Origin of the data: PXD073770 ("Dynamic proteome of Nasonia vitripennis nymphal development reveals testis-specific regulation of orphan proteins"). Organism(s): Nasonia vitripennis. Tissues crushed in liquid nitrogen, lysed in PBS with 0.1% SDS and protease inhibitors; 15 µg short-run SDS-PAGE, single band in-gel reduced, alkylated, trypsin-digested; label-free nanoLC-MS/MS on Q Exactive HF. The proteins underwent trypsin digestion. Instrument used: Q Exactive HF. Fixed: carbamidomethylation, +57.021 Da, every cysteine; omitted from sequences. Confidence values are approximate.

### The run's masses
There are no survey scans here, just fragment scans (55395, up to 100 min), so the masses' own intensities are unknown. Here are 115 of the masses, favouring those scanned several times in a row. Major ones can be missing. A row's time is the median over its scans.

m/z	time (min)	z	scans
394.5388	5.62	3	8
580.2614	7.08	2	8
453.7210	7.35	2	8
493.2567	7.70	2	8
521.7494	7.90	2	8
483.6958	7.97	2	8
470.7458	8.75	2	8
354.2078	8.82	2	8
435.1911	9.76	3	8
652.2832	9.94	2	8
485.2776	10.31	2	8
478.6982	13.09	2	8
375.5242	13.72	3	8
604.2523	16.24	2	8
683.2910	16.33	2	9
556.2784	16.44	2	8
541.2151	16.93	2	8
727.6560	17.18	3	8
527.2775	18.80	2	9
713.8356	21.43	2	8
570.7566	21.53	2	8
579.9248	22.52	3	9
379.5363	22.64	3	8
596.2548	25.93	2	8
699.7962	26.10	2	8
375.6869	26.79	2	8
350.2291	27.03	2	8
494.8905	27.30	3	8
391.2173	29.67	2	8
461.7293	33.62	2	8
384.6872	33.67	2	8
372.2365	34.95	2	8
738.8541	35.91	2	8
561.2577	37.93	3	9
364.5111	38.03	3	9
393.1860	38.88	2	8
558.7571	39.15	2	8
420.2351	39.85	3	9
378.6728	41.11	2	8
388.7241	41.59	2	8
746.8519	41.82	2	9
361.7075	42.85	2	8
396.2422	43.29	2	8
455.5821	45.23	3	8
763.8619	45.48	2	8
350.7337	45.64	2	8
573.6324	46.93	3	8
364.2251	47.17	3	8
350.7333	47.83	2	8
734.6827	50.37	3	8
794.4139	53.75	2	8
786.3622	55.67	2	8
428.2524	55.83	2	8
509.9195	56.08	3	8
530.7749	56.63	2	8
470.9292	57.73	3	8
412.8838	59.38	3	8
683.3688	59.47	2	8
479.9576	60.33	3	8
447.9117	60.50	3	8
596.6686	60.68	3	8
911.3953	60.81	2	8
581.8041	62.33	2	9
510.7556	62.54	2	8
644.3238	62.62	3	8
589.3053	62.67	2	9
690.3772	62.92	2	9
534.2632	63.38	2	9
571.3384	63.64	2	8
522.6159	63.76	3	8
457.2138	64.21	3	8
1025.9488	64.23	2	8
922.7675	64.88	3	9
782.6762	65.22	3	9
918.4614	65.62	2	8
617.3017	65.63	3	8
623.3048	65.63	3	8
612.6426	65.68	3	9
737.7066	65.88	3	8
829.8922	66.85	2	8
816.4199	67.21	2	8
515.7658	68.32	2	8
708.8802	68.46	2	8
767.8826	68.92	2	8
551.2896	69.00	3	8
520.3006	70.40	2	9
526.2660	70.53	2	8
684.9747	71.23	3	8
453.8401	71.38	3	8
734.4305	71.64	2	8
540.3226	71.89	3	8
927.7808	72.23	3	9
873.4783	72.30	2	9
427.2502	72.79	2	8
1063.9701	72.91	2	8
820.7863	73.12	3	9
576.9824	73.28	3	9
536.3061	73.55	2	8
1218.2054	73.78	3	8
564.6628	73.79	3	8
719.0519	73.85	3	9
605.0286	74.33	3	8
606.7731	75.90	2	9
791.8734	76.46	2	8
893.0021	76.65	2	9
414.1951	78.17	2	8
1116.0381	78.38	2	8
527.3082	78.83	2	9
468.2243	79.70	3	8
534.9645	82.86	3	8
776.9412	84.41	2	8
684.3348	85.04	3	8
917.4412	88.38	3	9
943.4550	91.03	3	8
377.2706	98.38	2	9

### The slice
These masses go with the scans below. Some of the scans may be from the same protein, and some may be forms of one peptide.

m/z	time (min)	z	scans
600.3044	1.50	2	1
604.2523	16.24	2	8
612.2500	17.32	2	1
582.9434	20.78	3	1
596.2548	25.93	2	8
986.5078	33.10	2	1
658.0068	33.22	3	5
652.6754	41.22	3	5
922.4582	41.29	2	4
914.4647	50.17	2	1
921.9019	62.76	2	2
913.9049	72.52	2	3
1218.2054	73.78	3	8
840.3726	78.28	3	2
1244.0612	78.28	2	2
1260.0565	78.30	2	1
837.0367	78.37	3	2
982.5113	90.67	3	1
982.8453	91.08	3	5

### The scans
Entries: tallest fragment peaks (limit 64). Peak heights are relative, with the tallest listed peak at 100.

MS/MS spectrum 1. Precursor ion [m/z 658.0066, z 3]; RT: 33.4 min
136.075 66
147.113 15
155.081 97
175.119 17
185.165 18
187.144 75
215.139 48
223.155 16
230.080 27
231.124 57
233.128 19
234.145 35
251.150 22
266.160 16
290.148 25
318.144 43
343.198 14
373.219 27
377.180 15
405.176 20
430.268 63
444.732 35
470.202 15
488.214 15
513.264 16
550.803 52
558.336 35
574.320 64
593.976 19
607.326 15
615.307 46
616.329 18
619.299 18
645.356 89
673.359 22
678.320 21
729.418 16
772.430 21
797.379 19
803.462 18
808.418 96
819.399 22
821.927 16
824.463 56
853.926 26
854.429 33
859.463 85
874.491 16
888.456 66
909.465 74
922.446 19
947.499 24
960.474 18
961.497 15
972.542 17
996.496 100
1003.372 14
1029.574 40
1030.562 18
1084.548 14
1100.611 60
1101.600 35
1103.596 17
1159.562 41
Sequence: KHLEINPDHPIM[+15.9949]ENLR (highly likely)
Protein: Heat shock protein 83 (A0A7M7J988)
Matched peaks:
mz,ion
175.12,y1 +R
678.32,y5
888.46,y7 +PI
444.73,y7²⁺
513.26,y8²⁺ +H
619.30,y10²⁺ +PD
797.38,y13²⁺ +EIN
853.93,y14²⁺ +L
922.45,y15²⁺ +H
615.31,y15³⁺
266.16,b2 +KH
947.50,b8
1084.55,b9 +H
824.46,y7-CH4SO
821.93,y14-CH4SO²⁺
854.43,y14²⁺+i

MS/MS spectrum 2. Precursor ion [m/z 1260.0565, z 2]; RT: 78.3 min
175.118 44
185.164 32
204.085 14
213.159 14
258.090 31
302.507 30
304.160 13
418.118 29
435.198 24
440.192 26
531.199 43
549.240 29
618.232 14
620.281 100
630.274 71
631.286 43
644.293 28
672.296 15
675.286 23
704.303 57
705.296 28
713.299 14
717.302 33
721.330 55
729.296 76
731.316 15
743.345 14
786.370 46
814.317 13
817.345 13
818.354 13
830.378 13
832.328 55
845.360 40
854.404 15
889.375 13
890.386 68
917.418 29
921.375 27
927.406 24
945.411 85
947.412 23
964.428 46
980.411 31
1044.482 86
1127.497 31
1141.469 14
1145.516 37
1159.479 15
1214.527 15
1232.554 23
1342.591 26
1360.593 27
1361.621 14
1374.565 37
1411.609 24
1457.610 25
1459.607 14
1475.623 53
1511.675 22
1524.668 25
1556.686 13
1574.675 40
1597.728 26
Sequence: not identified

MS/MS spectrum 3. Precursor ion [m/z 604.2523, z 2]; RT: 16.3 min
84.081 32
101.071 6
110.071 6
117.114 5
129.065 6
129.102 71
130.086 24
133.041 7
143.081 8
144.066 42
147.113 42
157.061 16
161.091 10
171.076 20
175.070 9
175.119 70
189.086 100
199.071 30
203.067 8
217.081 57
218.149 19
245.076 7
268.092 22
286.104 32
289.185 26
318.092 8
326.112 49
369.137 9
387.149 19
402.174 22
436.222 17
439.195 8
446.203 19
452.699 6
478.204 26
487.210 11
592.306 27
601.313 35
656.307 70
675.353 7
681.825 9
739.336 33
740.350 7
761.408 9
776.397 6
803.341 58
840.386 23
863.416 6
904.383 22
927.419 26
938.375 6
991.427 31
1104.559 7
Sequence: DTSTM[+15.9949]GYM[+15.9949]AAK (almost certain)
Protein: Heat shock protein 83 (A0A7M7J988)
Matched peaks:
mz,ion
147.11,y1 +K
218.15,y2 +A
289.19,y3 +A
436.22,y4 +M[+15.9949]
656.31,y6 +GY
803.34,y7 +M[+15.9949]
402.17,y7²⁺
904.38,y8 +T
452.70,y8²⁺
991.43,y9 +S
217.08,b2 +DT
129.10,y1-H2O
130.09,y1-NH3
592.31,y6-CH4SO
840.39,y8-CH4SO
927.42,y9-CH4SO
487.21,y9-H2O²⁺
199.07,b2-H2O
286.10,b3-H2O
387.15,b4-H2O
189.09,a2
143.08,internal AA
84.08,imm(K-NH3)

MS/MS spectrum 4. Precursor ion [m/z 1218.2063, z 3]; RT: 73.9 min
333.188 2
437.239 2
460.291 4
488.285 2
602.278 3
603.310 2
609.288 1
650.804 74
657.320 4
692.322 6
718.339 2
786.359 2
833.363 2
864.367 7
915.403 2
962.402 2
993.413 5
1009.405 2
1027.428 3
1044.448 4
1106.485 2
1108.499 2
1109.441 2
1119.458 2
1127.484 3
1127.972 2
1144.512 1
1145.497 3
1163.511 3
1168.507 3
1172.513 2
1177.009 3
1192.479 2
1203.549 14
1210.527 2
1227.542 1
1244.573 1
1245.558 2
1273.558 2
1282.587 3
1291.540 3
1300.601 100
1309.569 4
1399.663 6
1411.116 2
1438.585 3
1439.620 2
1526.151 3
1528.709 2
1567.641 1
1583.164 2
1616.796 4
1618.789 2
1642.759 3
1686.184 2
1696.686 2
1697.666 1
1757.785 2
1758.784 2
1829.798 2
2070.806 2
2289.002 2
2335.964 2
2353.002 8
Sequence: LGLGFDDDEM[+15.9949]TVEEEKADNEVPPLEGDTEEASR (almost certain)
Protein: Heat shock protein 83 (A0A7M7J988)
Matched peaks:
mz,ion
333.19,y3 +ASR
692.32,y6 +TEE
864.37,y8 +GD
993.41,y9 +E
1106.49,y10 +L
1203.55,y11 +P
602.28,y11²⁺
1300.60,y12 +P
650.80,y12²⁺
1399.66,y13 +V
1528.71,y14 +E
1642.76,y15 +N
1757.79,y16 +D
1172.51,y21²⁺
1583.16,y28²⁺
488.29,b5
603.31,b6 +D
718.34,b7 +D
833.36,b8 +D
962.40,b9 +E
1109.44,b10 +M[+15.9949]
1309.57,b12 +TV
1438.59,b13 +E
1567.64,b14 +E
1696.69,b15 +E
1127.48,b20²⁺
2353.00,b21 +V
1177.01,b21²⁺
1282.59,y12-H2O
1163.51,y21-H2O²⁺
1192.48,b11-H2O
1245.56,b12-CH4SO
1291.54,b12-H2O
2289.00,b21-CH4SO
2335.96,b21-NH3
1168.51,b21-NH3²⁺
460.29,a5
437.24,internal PPLE
609.29,internal PPLEGD
1758.78,y16+i

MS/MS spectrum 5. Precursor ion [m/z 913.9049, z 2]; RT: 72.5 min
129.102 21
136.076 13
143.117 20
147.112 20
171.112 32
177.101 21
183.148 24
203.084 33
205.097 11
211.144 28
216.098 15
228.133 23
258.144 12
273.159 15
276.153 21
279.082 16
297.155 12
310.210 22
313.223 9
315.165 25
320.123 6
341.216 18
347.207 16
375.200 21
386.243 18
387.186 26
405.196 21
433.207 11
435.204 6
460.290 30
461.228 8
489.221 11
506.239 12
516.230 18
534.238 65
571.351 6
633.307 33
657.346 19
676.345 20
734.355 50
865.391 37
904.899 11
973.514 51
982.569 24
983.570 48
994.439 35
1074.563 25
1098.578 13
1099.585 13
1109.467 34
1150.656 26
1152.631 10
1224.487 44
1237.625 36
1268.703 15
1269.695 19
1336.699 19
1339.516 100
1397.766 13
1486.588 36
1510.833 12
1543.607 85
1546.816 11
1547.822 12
Sequence: LGLGFDDDEMTVEEEK (almost certain)
Protein: Heat shock protein 83 (A0A7M7J988)
Matched peaks:
mz,ion
147.11,y1 +K
276.15,y2 +E
405.20,y3 +E
534.24,y4 +E
633.31,y5 +V
734.36,y6 +T
865.39,y7 +M
994.44,y8 +E
1109.47,y9 +D
1224.49,y10 +D
1339.52,y11 +D
1486.59,y12 +F
1543.61,y13 +G
171.11,b2 +LG
341.22,b4 +LG
129.10,y1-H2O
258.14,y2-H2O
387.19,y3-H2O
516.23,y4-H2O
143.12,a2
313.22,a4
904.90,precursor-H2O²⁺
177.10,internal GF-CO
205.10,internal GF
228.13,internal GLG
320.12,internal GFD
375.20,internal GLGF
433.21,internal LGFD

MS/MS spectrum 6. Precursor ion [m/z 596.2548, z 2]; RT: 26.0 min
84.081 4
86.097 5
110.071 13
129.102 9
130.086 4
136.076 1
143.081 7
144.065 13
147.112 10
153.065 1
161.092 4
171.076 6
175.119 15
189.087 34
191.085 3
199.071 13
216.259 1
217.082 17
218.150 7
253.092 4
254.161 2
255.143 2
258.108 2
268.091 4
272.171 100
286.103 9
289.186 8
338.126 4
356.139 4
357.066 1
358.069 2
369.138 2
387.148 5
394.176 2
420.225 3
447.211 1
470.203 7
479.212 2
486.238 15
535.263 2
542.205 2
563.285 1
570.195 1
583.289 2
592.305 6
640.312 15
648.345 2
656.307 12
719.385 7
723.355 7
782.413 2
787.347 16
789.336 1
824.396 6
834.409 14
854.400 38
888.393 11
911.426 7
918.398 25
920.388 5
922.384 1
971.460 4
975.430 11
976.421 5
Compared with scan 3, the neutral mass is about 15.99 Da lighter. Recurring here: that scan's b2, y1, y2 and y3. Moved by the same mass, divided by the ion's charge: that scan's y4 to 420.23, y6 to 640.31, y7 to 787.35, y7²⁺ to 394.18, y8 to 888.39.
Sequence: DTSTM[+15.9949]GYMAAK (almost certain)
Protein: Heat shock protein 83 (A0A7M7J988)
Matched peaks:
mz,ion
147.11,y1 +K
218.15,y2 +A
289.19,y3 +A
420.23,y4 +M
583.29,y5 +Y
640.31,y6 +G
787.35,y7 +M[+15.9949]
394.18,y7²⁺
888.39,y8 +T
975.43,y9 +S
217.08,b2 +DT
129.10,y1-H2O
130.09,y1-NH3
824.40,y8-CH4SO
911.43,y9-CH4SO
479.21,y9-H2O²⁺
199.07,b2-H2O
286.10,b3-H2O
387.15,b4-H2O
189.09,a2
84.08,imm(K-NH3)
136.08,imm(Y)

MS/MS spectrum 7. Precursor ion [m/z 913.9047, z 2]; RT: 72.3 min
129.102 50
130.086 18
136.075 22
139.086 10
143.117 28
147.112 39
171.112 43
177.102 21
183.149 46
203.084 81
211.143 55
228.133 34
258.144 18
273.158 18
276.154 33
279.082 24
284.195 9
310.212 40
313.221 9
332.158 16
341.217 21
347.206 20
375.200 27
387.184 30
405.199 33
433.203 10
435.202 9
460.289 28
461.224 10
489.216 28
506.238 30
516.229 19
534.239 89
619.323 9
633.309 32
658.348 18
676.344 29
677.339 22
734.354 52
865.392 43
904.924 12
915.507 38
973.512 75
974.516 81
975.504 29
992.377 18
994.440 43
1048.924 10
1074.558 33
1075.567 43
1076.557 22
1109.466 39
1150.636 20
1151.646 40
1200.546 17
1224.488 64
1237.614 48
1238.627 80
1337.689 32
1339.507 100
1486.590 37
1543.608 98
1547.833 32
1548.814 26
Same precursor as scan 5 and at about the same time. Shared peaks include that scan's y6, y7, y8, y9, y10, y11, y12 and y13.
Sequence: LGLGFDDDEMTVEEEK (almost certain)
Protein: Heat shock protein 83 (A0A7M7J988)
Matched peaks:
mz,ion
147.11,y1 +K
276.15,y2 +E
405.20,y3 +E
534.24,y4 +E
633.31,y5 +V
734.35,y6 +T
865.39,y7 +M
994.44,y8 +E
1109.47,y9 +D
1224.49,y10 +D
1339.51,y11 +D
1486.59,y12 +F
1543.61,y13 +G
171.11,b2 +LG
284.20,b3 +L
341.22,b4 +G
129.10,y1-H2O
130.09,y1-NH3
258.14,y2-H2O
387.18,y3-H2O
516.23,y4-H2O
489.22,y8-NH3²⁺
143.12,a2
313.22,a4
228.13,internal GLG
375.20,internal GLGF

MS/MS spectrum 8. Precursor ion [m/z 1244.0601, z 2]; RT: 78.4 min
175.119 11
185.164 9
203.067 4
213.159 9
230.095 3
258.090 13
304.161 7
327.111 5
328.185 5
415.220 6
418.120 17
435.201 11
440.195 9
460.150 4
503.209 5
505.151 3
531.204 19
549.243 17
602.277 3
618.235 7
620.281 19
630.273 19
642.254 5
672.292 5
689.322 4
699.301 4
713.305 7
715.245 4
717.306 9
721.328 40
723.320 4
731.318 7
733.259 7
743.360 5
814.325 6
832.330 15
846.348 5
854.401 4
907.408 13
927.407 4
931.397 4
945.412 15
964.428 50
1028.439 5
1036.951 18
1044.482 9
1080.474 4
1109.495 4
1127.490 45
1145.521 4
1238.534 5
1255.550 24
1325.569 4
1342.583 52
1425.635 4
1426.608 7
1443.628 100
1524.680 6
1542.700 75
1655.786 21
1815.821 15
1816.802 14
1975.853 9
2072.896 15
Sequence: LVDSPCCIVTSQYGWTANMER (almost certain)
Protein: Heat shock protein 83 (A0A7M7J988)
Matched peaks:
mz,ion
175.12,y1 +R
304.16,y2 +E
435.20,y3 +M
549.24,y4 +N
620.28,y5 +A
721.33,y6 +T
907.41,y7 +W
964.43,y8 +G
1127.49,y9 +Y
1255.55,y10 +Q
1342.58,y11 +S
1443.63,y12 +T
1542.70,y13 +V
1655.79,y14 +I
1815.82,y15 +C
1975.85,y16 +C
2072.90,y17 +P
1036.95,y17²⁺
1080.47,y18²⁺ +S
213.16,b2 +LV
328.19,b3 +D
415.22,b4 +S
832.33,b7 +PCC
945.41,b8 +I
1044.48,b9 +V
1145.52,b10 +T
1238.53,y10-NH3
1426.61,y12-NH3
1524.68,y13-H2O
1028.44,y17-NH3²⁺
814.33,b7-H2O
927.41,b8-H2O
185.16,a2
203.07,internal DS
230.10,internal PC-CO
258.09,internal PC
418.12,internal PCC
460.15,internal DSPC
505.15,internal SPCC
531.20,internal PCCI
630.27,internal PCCIV
731.32,internal PCCIVT

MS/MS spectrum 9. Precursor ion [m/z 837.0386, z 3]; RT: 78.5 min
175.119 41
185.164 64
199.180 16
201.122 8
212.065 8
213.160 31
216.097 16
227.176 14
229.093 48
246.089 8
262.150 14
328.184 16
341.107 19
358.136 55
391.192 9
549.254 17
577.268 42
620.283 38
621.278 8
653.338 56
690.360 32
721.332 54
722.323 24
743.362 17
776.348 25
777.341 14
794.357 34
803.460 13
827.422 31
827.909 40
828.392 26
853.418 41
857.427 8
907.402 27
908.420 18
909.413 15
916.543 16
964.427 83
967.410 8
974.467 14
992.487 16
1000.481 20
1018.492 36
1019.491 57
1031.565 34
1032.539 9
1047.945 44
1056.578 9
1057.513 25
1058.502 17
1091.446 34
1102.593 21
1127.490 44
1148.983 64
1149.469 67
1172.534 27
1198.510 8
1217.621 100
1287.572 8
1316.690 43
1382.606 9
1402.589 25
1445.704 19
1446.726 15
Sequence: none found

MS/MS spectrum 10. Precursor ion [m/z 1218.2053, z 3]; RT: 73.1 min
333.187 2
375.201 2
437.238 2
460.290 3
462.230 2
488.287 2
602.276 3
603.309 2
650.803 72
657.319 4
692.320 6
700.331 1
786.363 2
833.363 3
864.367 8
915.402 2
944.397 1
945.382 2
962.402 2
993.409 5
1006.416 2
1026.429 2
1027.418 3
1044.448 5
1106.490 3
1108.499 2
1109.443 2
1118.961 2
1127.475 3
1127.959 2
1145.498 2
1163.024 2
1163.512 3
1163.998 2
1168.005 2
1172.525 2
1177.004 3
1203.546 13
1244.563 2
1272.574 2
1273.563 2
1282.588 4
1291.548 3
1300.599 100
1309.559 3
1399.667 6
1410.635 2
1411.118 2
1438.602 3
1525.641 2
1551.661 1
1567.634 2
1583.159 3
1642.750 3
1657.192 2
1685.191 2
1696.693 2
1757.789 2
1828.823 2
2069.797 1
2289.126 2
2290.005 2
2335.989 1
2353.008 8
Same precursor as scan 4. Recurring here: that scan's y11²⁺, y12, y12²⁺, y13, y15, y16, y21²⁺ and y28²⁺.
Sequence: LGLGFDDDEM[+15.9949]TVEEEKADNEVPPLEGDTEEASR (almost certain)
Protein: Heat shock protein 83 (A0A7M7J988)
Matched peaks:
mz,ion
333.19,y3 +ASR
462.23,y4 +E
692.32,y6 +TE
864.37,y8 +GD
993.41,y9 +E
1106.49,y10 +L
1203.55,y11 +P
602.28,y11²⁺
1300.60,y12 +P
650.80,y12²⁺
1399.67,y13 +V
700.33,y13²⁺
1642.75,y15 +NE
1757.79,y16 +D
1828.82,y17 +A
1172.53,y21²⁺
1272.57,y23²⁺ +TV
1410.64,y25²⁺ +EM[+15.9949]
1525.64,y27²⁺ +DD
1583.16,y28²⁺ +D
1685.19,y30²⁺ +GF
488.29,b5
603.31,b6 +D
833.36,b8 +DD
962.40,b9 +E
1109.44,b10 +M[+15.9949]
1309.56,b12 +TV
1438.60,b13 +E
1567.63,b14 +E
1696.69,b15 +E
1127.48,b20²⁺
2353.01,b21 +V
1177.00,b21²⁺
1282.59,y12-H2O
1163.51,y21-H2O²⁺
1164.00,y21-NH3²⁺
944.40,b9-H2O
1291.55,b12-H2O
1118.96,b20-NH3²⁺
2335.99,b21-NH3
1168.01,b21-H2O²⁺
460.29,a5
375.20,internal GLGF
437.24,internal PPLE

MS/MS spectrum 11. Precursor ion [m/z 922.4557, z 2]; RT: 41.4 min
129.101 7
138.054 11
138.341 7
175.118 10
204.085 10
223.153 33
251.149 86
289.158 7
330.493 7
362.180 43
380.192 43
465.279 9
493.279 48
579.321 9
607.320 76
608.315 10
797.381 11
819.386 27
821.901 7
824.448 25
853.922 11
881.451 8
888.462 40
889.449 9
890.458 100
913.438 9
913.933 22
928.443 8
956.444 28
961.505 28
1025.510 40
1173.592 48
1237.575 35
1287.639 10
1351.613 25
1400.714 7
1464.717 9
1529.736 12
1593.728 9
Relative to scan 1, this peptide measures about 128.10 Da lighter. The peaks in common include that scan's y1, y7, y13²⁺ and y14²⁺. Moved by the same mass: scan 1's b8 to 819.39 (b7 here), b9 to 956.44 (b8 here).
Sequence: HLEINPDHPIM[+15.9949]ENLR (almost certain)
Protein: Heat shock protein 83 (A0A7M7J988)
Matched peaks:
mz,ion
175.12,y1 +R
888.46,y7
1025.51,y8 +H
1237.58,y10 +PD
1351.61,y11 +N
1464.72,y12 +I
1593.73,y13 +E
797.38,y13²⁺
853.92,y14²⁺ +L
251.15,b2 +HL
380.19,b3 +E
493.28,b4 +I
607.32,b5 +N
819.39,b7 +PD
956.44,b8 +H
1173.59,y10-CH4SO
1287.64,y11-CH4SO
1400.71,y12-CH4SO
362.18,b3-H2O
223.15,a2
465.28,a4
579.32,a5
890.46,precursor-CH4SO²⁺
913.44,precursor-H2O²⁺
913.93,precursor-NH3²⁺

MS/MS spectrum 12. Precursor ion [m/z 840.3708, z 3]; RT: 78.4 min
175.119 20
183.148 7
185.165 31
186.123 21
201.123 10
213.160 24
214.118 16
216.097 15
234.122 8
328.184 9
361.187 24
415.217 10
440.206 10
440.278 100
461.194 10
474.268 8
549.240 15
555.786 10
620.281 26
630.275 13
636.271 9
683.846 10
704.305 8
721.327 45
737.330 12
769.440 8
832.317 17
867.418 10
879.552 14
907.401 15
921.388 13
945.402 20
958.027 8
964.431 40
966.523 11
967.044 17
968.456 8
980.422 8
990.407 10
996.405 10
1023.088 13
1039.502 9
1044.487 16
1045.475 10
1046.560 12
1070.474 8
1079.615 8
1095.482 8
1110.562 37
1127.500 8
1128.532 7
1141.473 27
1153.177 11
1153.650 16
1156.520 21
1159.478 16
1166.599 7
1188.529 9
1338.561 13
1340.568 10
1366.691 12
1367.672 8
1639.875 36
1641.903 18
Sequence: no reliable match

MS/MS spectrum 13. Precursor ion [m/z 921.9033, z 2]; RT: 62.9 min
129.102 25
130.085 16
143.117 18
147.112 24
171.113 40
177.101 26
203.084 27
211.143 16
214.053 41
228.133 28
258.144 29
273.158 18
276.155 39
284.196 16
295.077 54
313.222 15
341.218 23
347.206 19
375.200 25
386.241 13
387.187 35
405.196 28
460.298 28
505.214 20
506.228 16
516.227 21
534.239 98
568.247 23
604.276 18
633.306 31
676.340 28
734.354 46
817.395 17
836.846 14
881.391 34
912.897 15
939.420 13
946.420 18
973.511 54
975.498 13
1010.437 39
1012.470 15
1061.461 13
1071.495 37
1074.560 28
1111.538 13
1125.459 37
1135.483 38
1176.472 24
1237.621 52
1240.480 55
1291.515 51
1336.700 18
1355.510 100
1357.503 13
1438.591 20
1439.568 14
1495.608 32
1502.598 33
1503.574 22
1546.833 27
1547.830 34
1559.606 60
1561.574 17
Relative to scan 5, this peptide measures about 16.00 Da heavier. Shared peaks include that scan's b2, b4, y1, y2, y3, y4, y5 and y6. Shifted by that mass: that scan's y7 to 881.39, y8 to 1010.44, y9 to 1125.46, y10 to 1240.48, y11 to 1355.51.
Sequence: LGLGFDDDEM[+15.9949]TVEEEK (almost certain)
Protein: Heat shock protein 83 (A0A7M7J988)
Matched peaks:
mz,ion
147.11,y1 +K
276.16,y2 +E
405.20,y3 +E
534.24,y4 +E
633.31,y5 +V
734.35,y6 +T
881.39,y7 +M[+15.9949]
1010.44,y8 +E
1125.46,y9 +D
1240.48,y10 +D
1355.51,y11 +D
1559.61,y13 +GF
836.85,y14²⁺ +L
171.11,b2 +LG
284.20,b3 +L
341.22,b4 +G
1438.59,b13
129.10,y1-H2O
130.09,y1-NH3
258.14,y2-H2O
387.19,y3-H2O
516.23,y4-H2O
817.40,y7-CH4SO
1061.46,y9-CH4SO
1291.52,y11-CH4SO
1495.61,y13-CH4SO
143.12,a2
313.22,a4
912.90,precursor-H2O²⁺
228.13,internal GLG
375.20,internal GLGF

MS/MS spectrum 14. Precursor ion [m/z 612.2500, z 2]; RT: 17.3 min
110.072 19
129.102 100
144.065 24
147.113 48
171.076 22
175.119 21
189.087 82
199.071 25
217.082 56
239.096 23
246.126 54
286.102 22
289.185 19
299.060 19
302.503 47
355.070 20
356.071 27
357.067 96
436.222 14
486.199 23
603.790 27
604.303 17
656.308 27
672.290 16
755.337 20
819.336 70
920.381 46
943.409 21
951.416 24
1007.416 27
Against scan 3, this peptide measures about 16.00 Da heavier. Recurring here: that scan's b2, y1, y3, y4 and y6. Moved by the same mass: scan 3's y7 to 819.34, y8 to 920.38, y9 to 1007.42.
Sequence: DTSTM[+31.9898]GYM[+15.9949]AAK (highly likely)
Protein: Heat shock protein 83 (A0A7M7J988)
Matched peaks:
mz,ion
147.11,y1 +K
289.19,y3 +AA
436.22,y4 +M[+15.9949]
656.31,y6 +GY
819.34,y7 +M[+31.9898]
920.38,y8 +T
1007.42,y9 +S
217.08,b2 +DT
129.10,y1-H2O
755.34,y7-CH4SO
199.07,b2-H2O
286.10,b3-H2O
189.09,a2

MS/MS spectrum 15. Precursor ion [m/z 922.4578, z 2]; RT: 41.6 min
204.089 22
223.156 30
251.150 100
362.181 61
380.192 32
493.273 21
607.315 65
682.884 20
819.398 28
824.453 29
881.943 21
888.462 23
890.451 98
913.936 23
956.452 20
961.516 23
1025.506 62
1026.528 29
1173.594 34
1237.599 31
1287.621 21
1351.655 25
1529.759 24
The same precursor as scan 11 and at about the same time. Shared peaks include that scan's b3, b4, b5, b7, b8, y7, y8 and y10.
Sequence: HLEINPDHPIM[+15.9949]ENLR (highly likely)
Protein: Heat shock protein 83 (A0A7M7J988)
Matched peaks:
mz,ion
888.46,y7
1025.51,y8 +H
1237.60,y10 +PD
1351.66,y11 +N
251.15,b2 +HL
380.19,b3 +E
493.27,b4 +I
607.32,b5 +N
819.40,b7 +PD
956.45,b8 +H
961.52,y8-CH4SO
1173.59,y10-CH4SO
1529.76,y13-CH4SO
362.18,b3-H2O
223.16,a2
913.94,precursor-NH3²⁺

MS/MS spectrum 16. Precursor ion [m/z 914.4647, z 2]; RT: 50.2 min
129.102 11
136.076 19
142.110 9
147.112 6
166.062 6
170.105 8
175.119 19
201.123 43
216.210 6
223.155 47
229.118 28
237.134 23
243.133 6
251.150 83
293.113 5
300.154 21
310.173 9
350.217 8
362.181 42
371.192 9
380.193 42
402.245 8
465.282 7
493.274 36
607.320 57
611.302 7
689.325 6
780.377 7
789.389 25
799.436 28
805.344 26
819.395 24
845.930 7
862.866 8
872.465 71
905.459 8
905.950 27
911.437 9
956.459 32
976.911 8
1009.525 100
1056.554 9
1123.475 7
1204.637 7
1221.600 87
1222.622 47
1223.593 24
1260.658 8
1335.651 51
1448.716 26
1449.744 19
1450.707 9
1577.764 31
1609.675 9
Compared with scan 11, the neutral mass is about 15.98 Da lighter. Recurring here: scan 11's b2, b3, b4, b5, b7, b8 and y1. Shifted by that mass: that scan's y7 to 872.47, y8 to 1009.53, y10 to 1221.60, y11 to 1335.65, y12 to 1448.72.
Sequence: HLEINPDHPIMENLR (almost certain)
Protein: Heat shock protein 83 (A0A7M7J988)
Matched peaks:
mz,ion
175.12,y1 +R
402.25,y3 +NL
872.47,y7
1009.53,y8 +H
1221.60,y10 +PD
611.30,y10²⁺
1335.65,y11 +N
1448.72,y12 +I
1577.76,y13 +E
789.39,y13²⁺
845.93,y14²⁺ +L
251.15,b2 +HL
380.19,b3 +E
493.27,b4 +I
607.32,b5 +N
819.40,b7 +PD
956.46,b8 +H
780.38,y13-H2O²⁺
362.18,b3-H2O
223.16,a2
465.28,a4
905.46,precursor-H2O²⁺
905.95,precursor-NH3²⁺
243.13,internal LE

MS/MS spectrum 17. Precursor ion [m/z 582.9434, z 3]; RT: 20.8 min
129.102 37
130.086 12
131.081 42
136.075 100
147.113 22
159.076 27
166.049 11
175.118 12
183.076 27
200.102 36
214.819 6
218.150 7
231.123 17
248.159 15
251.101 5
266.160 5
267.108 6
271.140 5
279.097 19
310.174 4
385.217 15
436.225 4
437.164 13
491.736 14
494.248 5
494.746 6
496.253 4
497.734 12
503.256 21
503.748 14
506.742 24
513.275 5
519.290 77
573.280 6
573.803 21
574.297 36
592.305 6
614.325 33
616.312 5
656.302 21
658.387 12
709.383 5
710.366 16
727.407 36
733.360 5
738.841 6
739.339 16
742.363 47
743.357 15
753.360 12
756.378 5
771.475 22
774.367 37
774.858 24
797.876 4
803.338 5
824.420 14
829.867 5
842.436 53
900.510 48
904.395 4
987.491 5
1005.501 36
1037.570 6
Compared with scan 3, the neutral mass is about 539.32 Da heavier. Recurring here: that scan's y1, y2, y4, y6, y7 and y8.
Sequence: AQALRDTSTM[+15.9949]GYM[+15.9949]AAK (almost certain)
Protein: Heat shock protein 83 (A0A7M7J988)
Matched peaks:
mz,ion
147.11,y1 +K
218.15,y2 +A
436.23,y4 +M[+15.9949]A
656.30,y6 +GY
803.34,y7 +M[+15.9949]
904.40,y8 +T
738.84,y13²⁺
774.37,y14²⁺ +A
200.10,b2 +AQ
271.14,b3 +A
129.10,y1-H2O
130.09,y1-NH3
592.31,y6-CH4SO
739.34,y7-CH4SO
742.36,y14-CH4SO²⁺
829.87,y15-NH3²⁺
183.08,b2-NH3
136.08,imm(Y)
Probable co-eluting peptide: SAYDLTQHTK/2 at m/z 582.29, with b2 159.08, y2 248.16, y3 385.22, b4 437.16, y4 513.28, y5 614.33, y6 727.41, y7 842.44, y8 1005.50

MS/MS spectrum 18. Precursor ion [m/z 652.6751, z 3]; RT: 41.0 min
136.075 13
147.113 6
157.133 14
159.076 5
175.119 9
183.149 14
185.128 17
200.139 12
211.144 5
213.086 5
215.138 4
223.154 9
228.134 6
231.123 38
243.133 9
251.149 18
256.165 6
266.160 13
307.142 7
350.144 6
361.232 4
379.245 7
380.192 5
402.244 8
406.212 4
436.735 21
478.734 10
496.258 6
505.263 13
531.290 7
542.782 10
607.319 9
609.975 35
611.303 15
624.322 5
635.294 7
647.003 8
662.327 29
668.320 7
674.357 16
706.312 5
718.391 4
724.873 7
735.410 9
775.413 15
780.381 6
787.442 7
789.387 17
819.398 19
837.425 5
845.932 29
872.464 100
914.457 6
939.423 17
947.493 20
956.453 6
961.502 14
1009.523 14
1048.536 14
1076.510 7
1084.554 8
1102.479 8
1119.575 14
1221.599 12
Relative to scan 1, this peptide measures about 15.99 Da lighter. Recurring here: that scan's b2, b8, b9 and y1. Shifted by that mass, divided by the ion's charge: scan 1's y5 to 662.33, y7 to 872.46, y7²⁺ to 436.74, y8²⁺ to 505.26, y10²⁺ to 611.30.
Sequence: KHLEINPDHPIMENLR (almost certain)
Protein: Heat shock protein 83 (A0A7M7J988)
Matched peaks:
mz,ion
175.12,y1 +R
402.24,y3 +NL
531.29,y4 +E
662.33,y5 +M
775.41,y6 +I
872.46,y7 +P
436.74,y7²⁺
1009.52,y8 +H
505.26,y8²⁺
1221.60,y10 +PD
611.30,y10²⁺
668.32,y11²⁺ +N
724.87,y12²⁺ +I
789.39,y13²⁺ +E
845.93,y14²⁺ +L
914.46,y15²⁺ +H
609.98,y15³⁺
266.16,b2 +KH
379.25,b3 +L
735.41,b6 +EIN
947.49,b8 +PD
1084.55,b9 +H
542.78,b9²⁺
496.26,y8-H2O²⁺
780.38,y13-H2O²⁺
837.43,y14-NH3²⁺
361.23,b3-H2O
718.39,b6-NH3
647.00,precursor-NH3³⁺
183.15,internal PI-CO
200.14,internal IN-CO
211.14,internal PI
213.09,internal PD
215.14,internal LE-CO
223.15,internal HL-CO
228.13,internal IN
243.13,internal LE
251.15,internal HL
350.14,internal PDH
380.19,internal HLE

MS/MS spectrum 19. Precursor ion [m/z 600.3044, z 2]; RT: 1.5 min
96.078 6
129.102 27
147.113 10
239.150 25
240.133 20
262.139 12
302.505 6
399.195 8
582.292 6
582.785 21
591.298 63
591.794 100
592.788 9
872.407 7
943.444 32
Sequence: QKAETDKHDK (almost certain)
Protein: Heat shock protein 83 (A0A7M7J988)
Matched peaks:
mz,ion
147.11,y1 +K
262.14,y2 +D
399.20,y3 +H
872.41,y7
943.44,y8 +A
129.10,y1-H2O
239.15,b2-H2O
240.13,b2-NH3
591.30,precursor-H2O²⁺
591.79,precursor-NH3²⁺

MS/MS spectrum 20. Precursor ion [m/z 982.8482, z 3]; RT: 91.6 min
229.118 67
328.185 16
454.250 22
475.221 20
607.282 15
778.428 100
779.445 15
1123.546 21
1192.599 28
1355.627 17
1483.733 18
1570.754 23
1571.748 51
Sequence: DLVM[+15.9949]LLFETALLSSGFGLEDPQVHAAR via the M+1 peak (highly likely)
Protein: Heat shock protein 83 (A0A7M7J988)
Matched peaks:
mz,ion
454.25,y4
778.43,y7 +PQV
1192.60,y11
1483.73,y14 +SGF
1570.75,y15 +S
229.12,b2 +DL
328.19,b3 +V
475.22,b4 +M[+15.9949]
1571.75,y15+i

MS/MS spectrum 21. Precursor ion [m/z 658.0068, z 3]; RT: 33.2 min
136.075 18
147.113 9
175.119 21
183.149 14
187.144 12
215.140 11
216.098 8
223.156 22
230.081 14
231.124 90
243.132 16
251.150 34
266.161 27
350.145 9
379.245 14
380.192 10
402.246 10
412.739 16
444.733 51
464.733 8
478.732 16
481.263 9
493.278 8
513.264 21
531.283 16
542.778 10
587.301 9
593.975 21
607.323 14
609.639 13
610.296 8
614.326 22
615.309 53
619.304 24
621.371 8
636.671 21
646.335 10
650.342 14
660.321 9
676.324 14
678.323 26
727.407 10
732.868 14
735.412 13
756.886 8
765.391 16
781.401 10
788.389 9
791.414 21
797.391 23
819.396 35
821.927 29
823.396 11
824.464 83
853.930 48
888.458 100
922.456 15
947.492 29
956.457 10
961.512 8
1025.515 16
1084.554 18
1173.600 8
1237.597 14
Same precursor as scan 1 and at about the same time. Shared peaks include that scan's y7, y7²⁺, y8²⁺, y10²⁺, y13²⁺, y14²⁺, y15²⁺ and y15³⁺.
Sequence: KHLEINPDHPIM[+15.9949]ENLR (almost certain)
Protein: Heat shock protein 83 (A0A7M7J988)
Matched peaks:
mz,ion
175.12,y1 +R
402.25,y3 +NL
531.28,y4 +E
678.32,y5 +M[+15.9949]
791.41,y6 +I
888.46,y7 +P
444.73,y7²⁺
1025.52,y8 +H
513.26,y8²⁺
1237.60,y10 +PD
619.30,y10²⁺
676.32,y11²⁺ +N
732.87,y12²⁺ +I
797.39,y13²⁺ +E
853.93,y14²⁺ +L
922.46,y15²⁺ +H
615.31,y15³⁺
266.16,b2 +KH
379.25,b3 +L
621.37,b5 +EI
735.41,b6 +N
947.49,b8 +PD
1084.55,b9 +H
542.78,b9²⁺
614.33,y5-CH4SO
660.32,y5-H2O
727.41,y6-CH4SO
824.46,y7-CH4SO
481.26,y8-CH4SO²⁺
1173.60,y10-CH4SO
587.30,y10-CH4SO²⁺
610.30,y10-H2O²⁺
765.39,y13-CH4SO²⁺
788.39,y13-H2O²⁺
821.93,y14-CH4SO²⁺
636.67,precursor-CH4SO³⁺
215.14,internal LE-CO
223.16,internal HL-CO
243.13,internal LE
251.15,internal HL
350.15,internal PDH
380.19,internal HLE
493.28,internal HLEI

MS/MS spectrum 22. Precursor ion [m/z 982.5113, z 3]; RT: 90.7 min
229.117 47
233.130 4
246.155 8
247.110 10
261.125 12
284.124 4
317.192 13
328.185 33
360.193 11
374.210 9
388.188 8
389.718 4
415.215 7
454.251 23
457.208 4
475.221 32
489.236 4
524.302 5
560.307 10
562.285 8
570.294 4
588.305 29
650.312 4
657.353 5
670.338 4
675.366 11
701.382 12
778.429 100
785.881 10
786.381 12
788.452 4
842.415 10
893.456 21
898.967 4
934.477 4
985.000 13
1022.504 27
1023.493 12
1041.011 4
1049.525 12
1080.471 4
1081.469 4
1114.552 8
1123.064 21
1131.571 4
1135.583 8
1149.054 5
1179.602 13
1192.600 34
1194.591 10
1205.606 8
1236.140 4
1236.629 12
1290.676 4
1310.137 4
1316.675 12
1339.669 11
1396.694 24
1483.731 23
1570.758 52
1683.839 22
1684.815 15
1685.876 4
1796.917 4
Sequence: DLVM[+15.9949]LLFETALLSSGFGLEDPQVHAAR (almost certain)
Protein: Heat shock protein 83 (A0A7M7J988)
Matched peaks:
mz,ion
246.16,y2 +AR
317.19,y3 +A
454.25,y4 +H
778.43,y7 +PQV
389.72,y7²⁺
893.46,y8 +D
1022.50,y9 +E
1135.58,y10 +L
1192.60,y11 +G
1339.67,y12 +F
670.34,y12²⁺
1396.69,y13 +G
1483.73,y14 +S
1570.76,y15 +S
785.88,y15²⁺
1683.84,y16 +L
842.42,y16²⁺
1796.92,y17 +L
898.97,y17²⁺
934.48,y18²⁺ +A
985.00,y19²⁺ +T
1049.53,y20²⁺ +E
1123.06,y21²⁺ +F
1179.60,y22²⁺ +L
1236.14,y23²⁺ +L
229.12,b2 +DL
328.19,b3 +V
475.22,b4 +M[+15.9949]
588.31,b5 +L
701.38,b6 +L
1041.01,y20-NH3²⁺
1114.55,y21-NH3²⁺
457.21,b4-H2O
570.29,b5-H2O
1131.57,b10-H2O
560.31,a5
233.13,internal M[+15.9949]L-CO
247.11,internal VM[+15.9949]
261.13,internal M[+15.9949]L
360.19,internal LVM[+15.9949]
374.21,internal M[+15.9949]LL
415.22,internal ETAL
786.38,y15²⁺+i

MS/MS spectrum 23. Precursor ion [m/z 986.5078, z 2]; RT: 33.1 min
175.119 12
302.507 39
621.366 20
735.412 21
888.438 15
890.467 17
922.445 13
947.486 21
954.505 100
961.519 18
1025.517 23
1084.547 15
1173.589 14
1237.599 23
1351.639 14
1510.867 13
Same neutral mass as scan 21, at another charge and at about the same time. The peaks in common include that scan's b5, b6, b8, b9, y1, y8, y10 and y15²⁺.
Sequence: KHLEINPDHPIM[+15.9949]ENLR (highly likely)
Protein: Heat shock protein 83 (A0A7M7J988)
Matched peaks:
mz,ion
175.12,y1 +R
1025.52,y8
1237.60,y10 +PD
1351.64,y11 +N
922.45,y15²⁺
621.37,b5
735.41,b6 +N
947.49,b8 +PD
1084.55,b9 +H
961.52,y8-CH4SO
1173.59,y10-CH4SO
954.51,precursor-CH4SO²⁺

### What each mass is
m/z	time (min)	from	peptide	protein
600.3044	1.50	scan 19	QKAETDKHDK	Heat shock protein 83 (A0A7M7J988)
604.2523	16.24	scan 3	DTSTM[+15.9949]GYM[+15.9949]AAK	Heat shock protein 83 (A0A7M7J988)
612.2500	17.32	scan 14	DTSTM[+31.9898]GYM[+15.9949]AAK	Heat shock protein 83 (A0A7M7J988)
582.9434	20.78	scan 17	AQALRDTSTM[+15.9949]GYM[+15.9949]AAK	Heat shock protein 83 (A0A7M7J988)
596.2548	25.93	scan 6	DTSTM[+15.9949]GYMAAK	Heat shock protein 83 (A0A7M7J988)
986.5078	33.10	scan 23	KHLEINPDHPIM[+15.9949]ENLR	Heat shock protein 83 (A0A7M7J988)
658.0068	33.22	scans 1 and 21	KHLEINPDHPIM[+15.9949]ENLR	Heat shock protein 83 (A0A7M7J988)
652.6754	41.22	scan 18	KHLEINPDHPIMENLR	Heat shock protein 83 (A0A7M7J988)
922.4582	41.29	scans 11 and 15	HLEINPDHPIM[+15.9949]ENLR	Heat shock protein 83 (A0A7M7J988)
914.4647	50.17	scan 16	HLEINPDHPIMENLR	Heat shock protein 83 (A0A7M7J988)
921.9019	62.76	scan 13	LGLGFDDDEM[+15.9949]TVEEEK	Heat shock protein 83 (A0A7M7J988)
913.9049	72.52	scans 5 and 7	LGLGFDDDEMTVEEEK	Heat shock protein 83 (A0A7M7J988)
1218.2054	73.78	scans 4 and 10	LGLGFDDDEM[+15.9949]TVEEEKADNEVPPLEGDTEEASR	Heat shock protein 83 (A0A7M7J988)
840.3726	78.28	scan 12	unassigned	-
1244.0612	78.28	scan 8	LVDSPCCIVTSQYGWTANMER	Heat shock protein 83 (A0A7M7J988)
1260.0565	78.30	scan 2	unassigned	-
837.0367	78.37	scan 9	unassigned	-
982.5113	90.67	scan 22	DLVM[+15.9949]LLFETALLSSGFGLEDPQVHAAR	Heat shock protein 83 (A0A7M7J988)
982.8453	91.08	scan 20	DLVM[+15.9949]LLFETALLSSGFGLEDPQVHAAR via the M+1 peak	Heat shock protein 83 (A0A7M7J988)

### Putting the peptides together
- Scans 1, 3, 4, 5, 6, 7, 8, 10, 11, 13, 14, 15, 16, 17, 18, 19, 20, 21, 22 and 23: 9 peptides of Heat shock protein 83 (A0A7M7J988). These scans cover residues 582-602, 606-647, 651-677 and 684-716 of its 721 residues.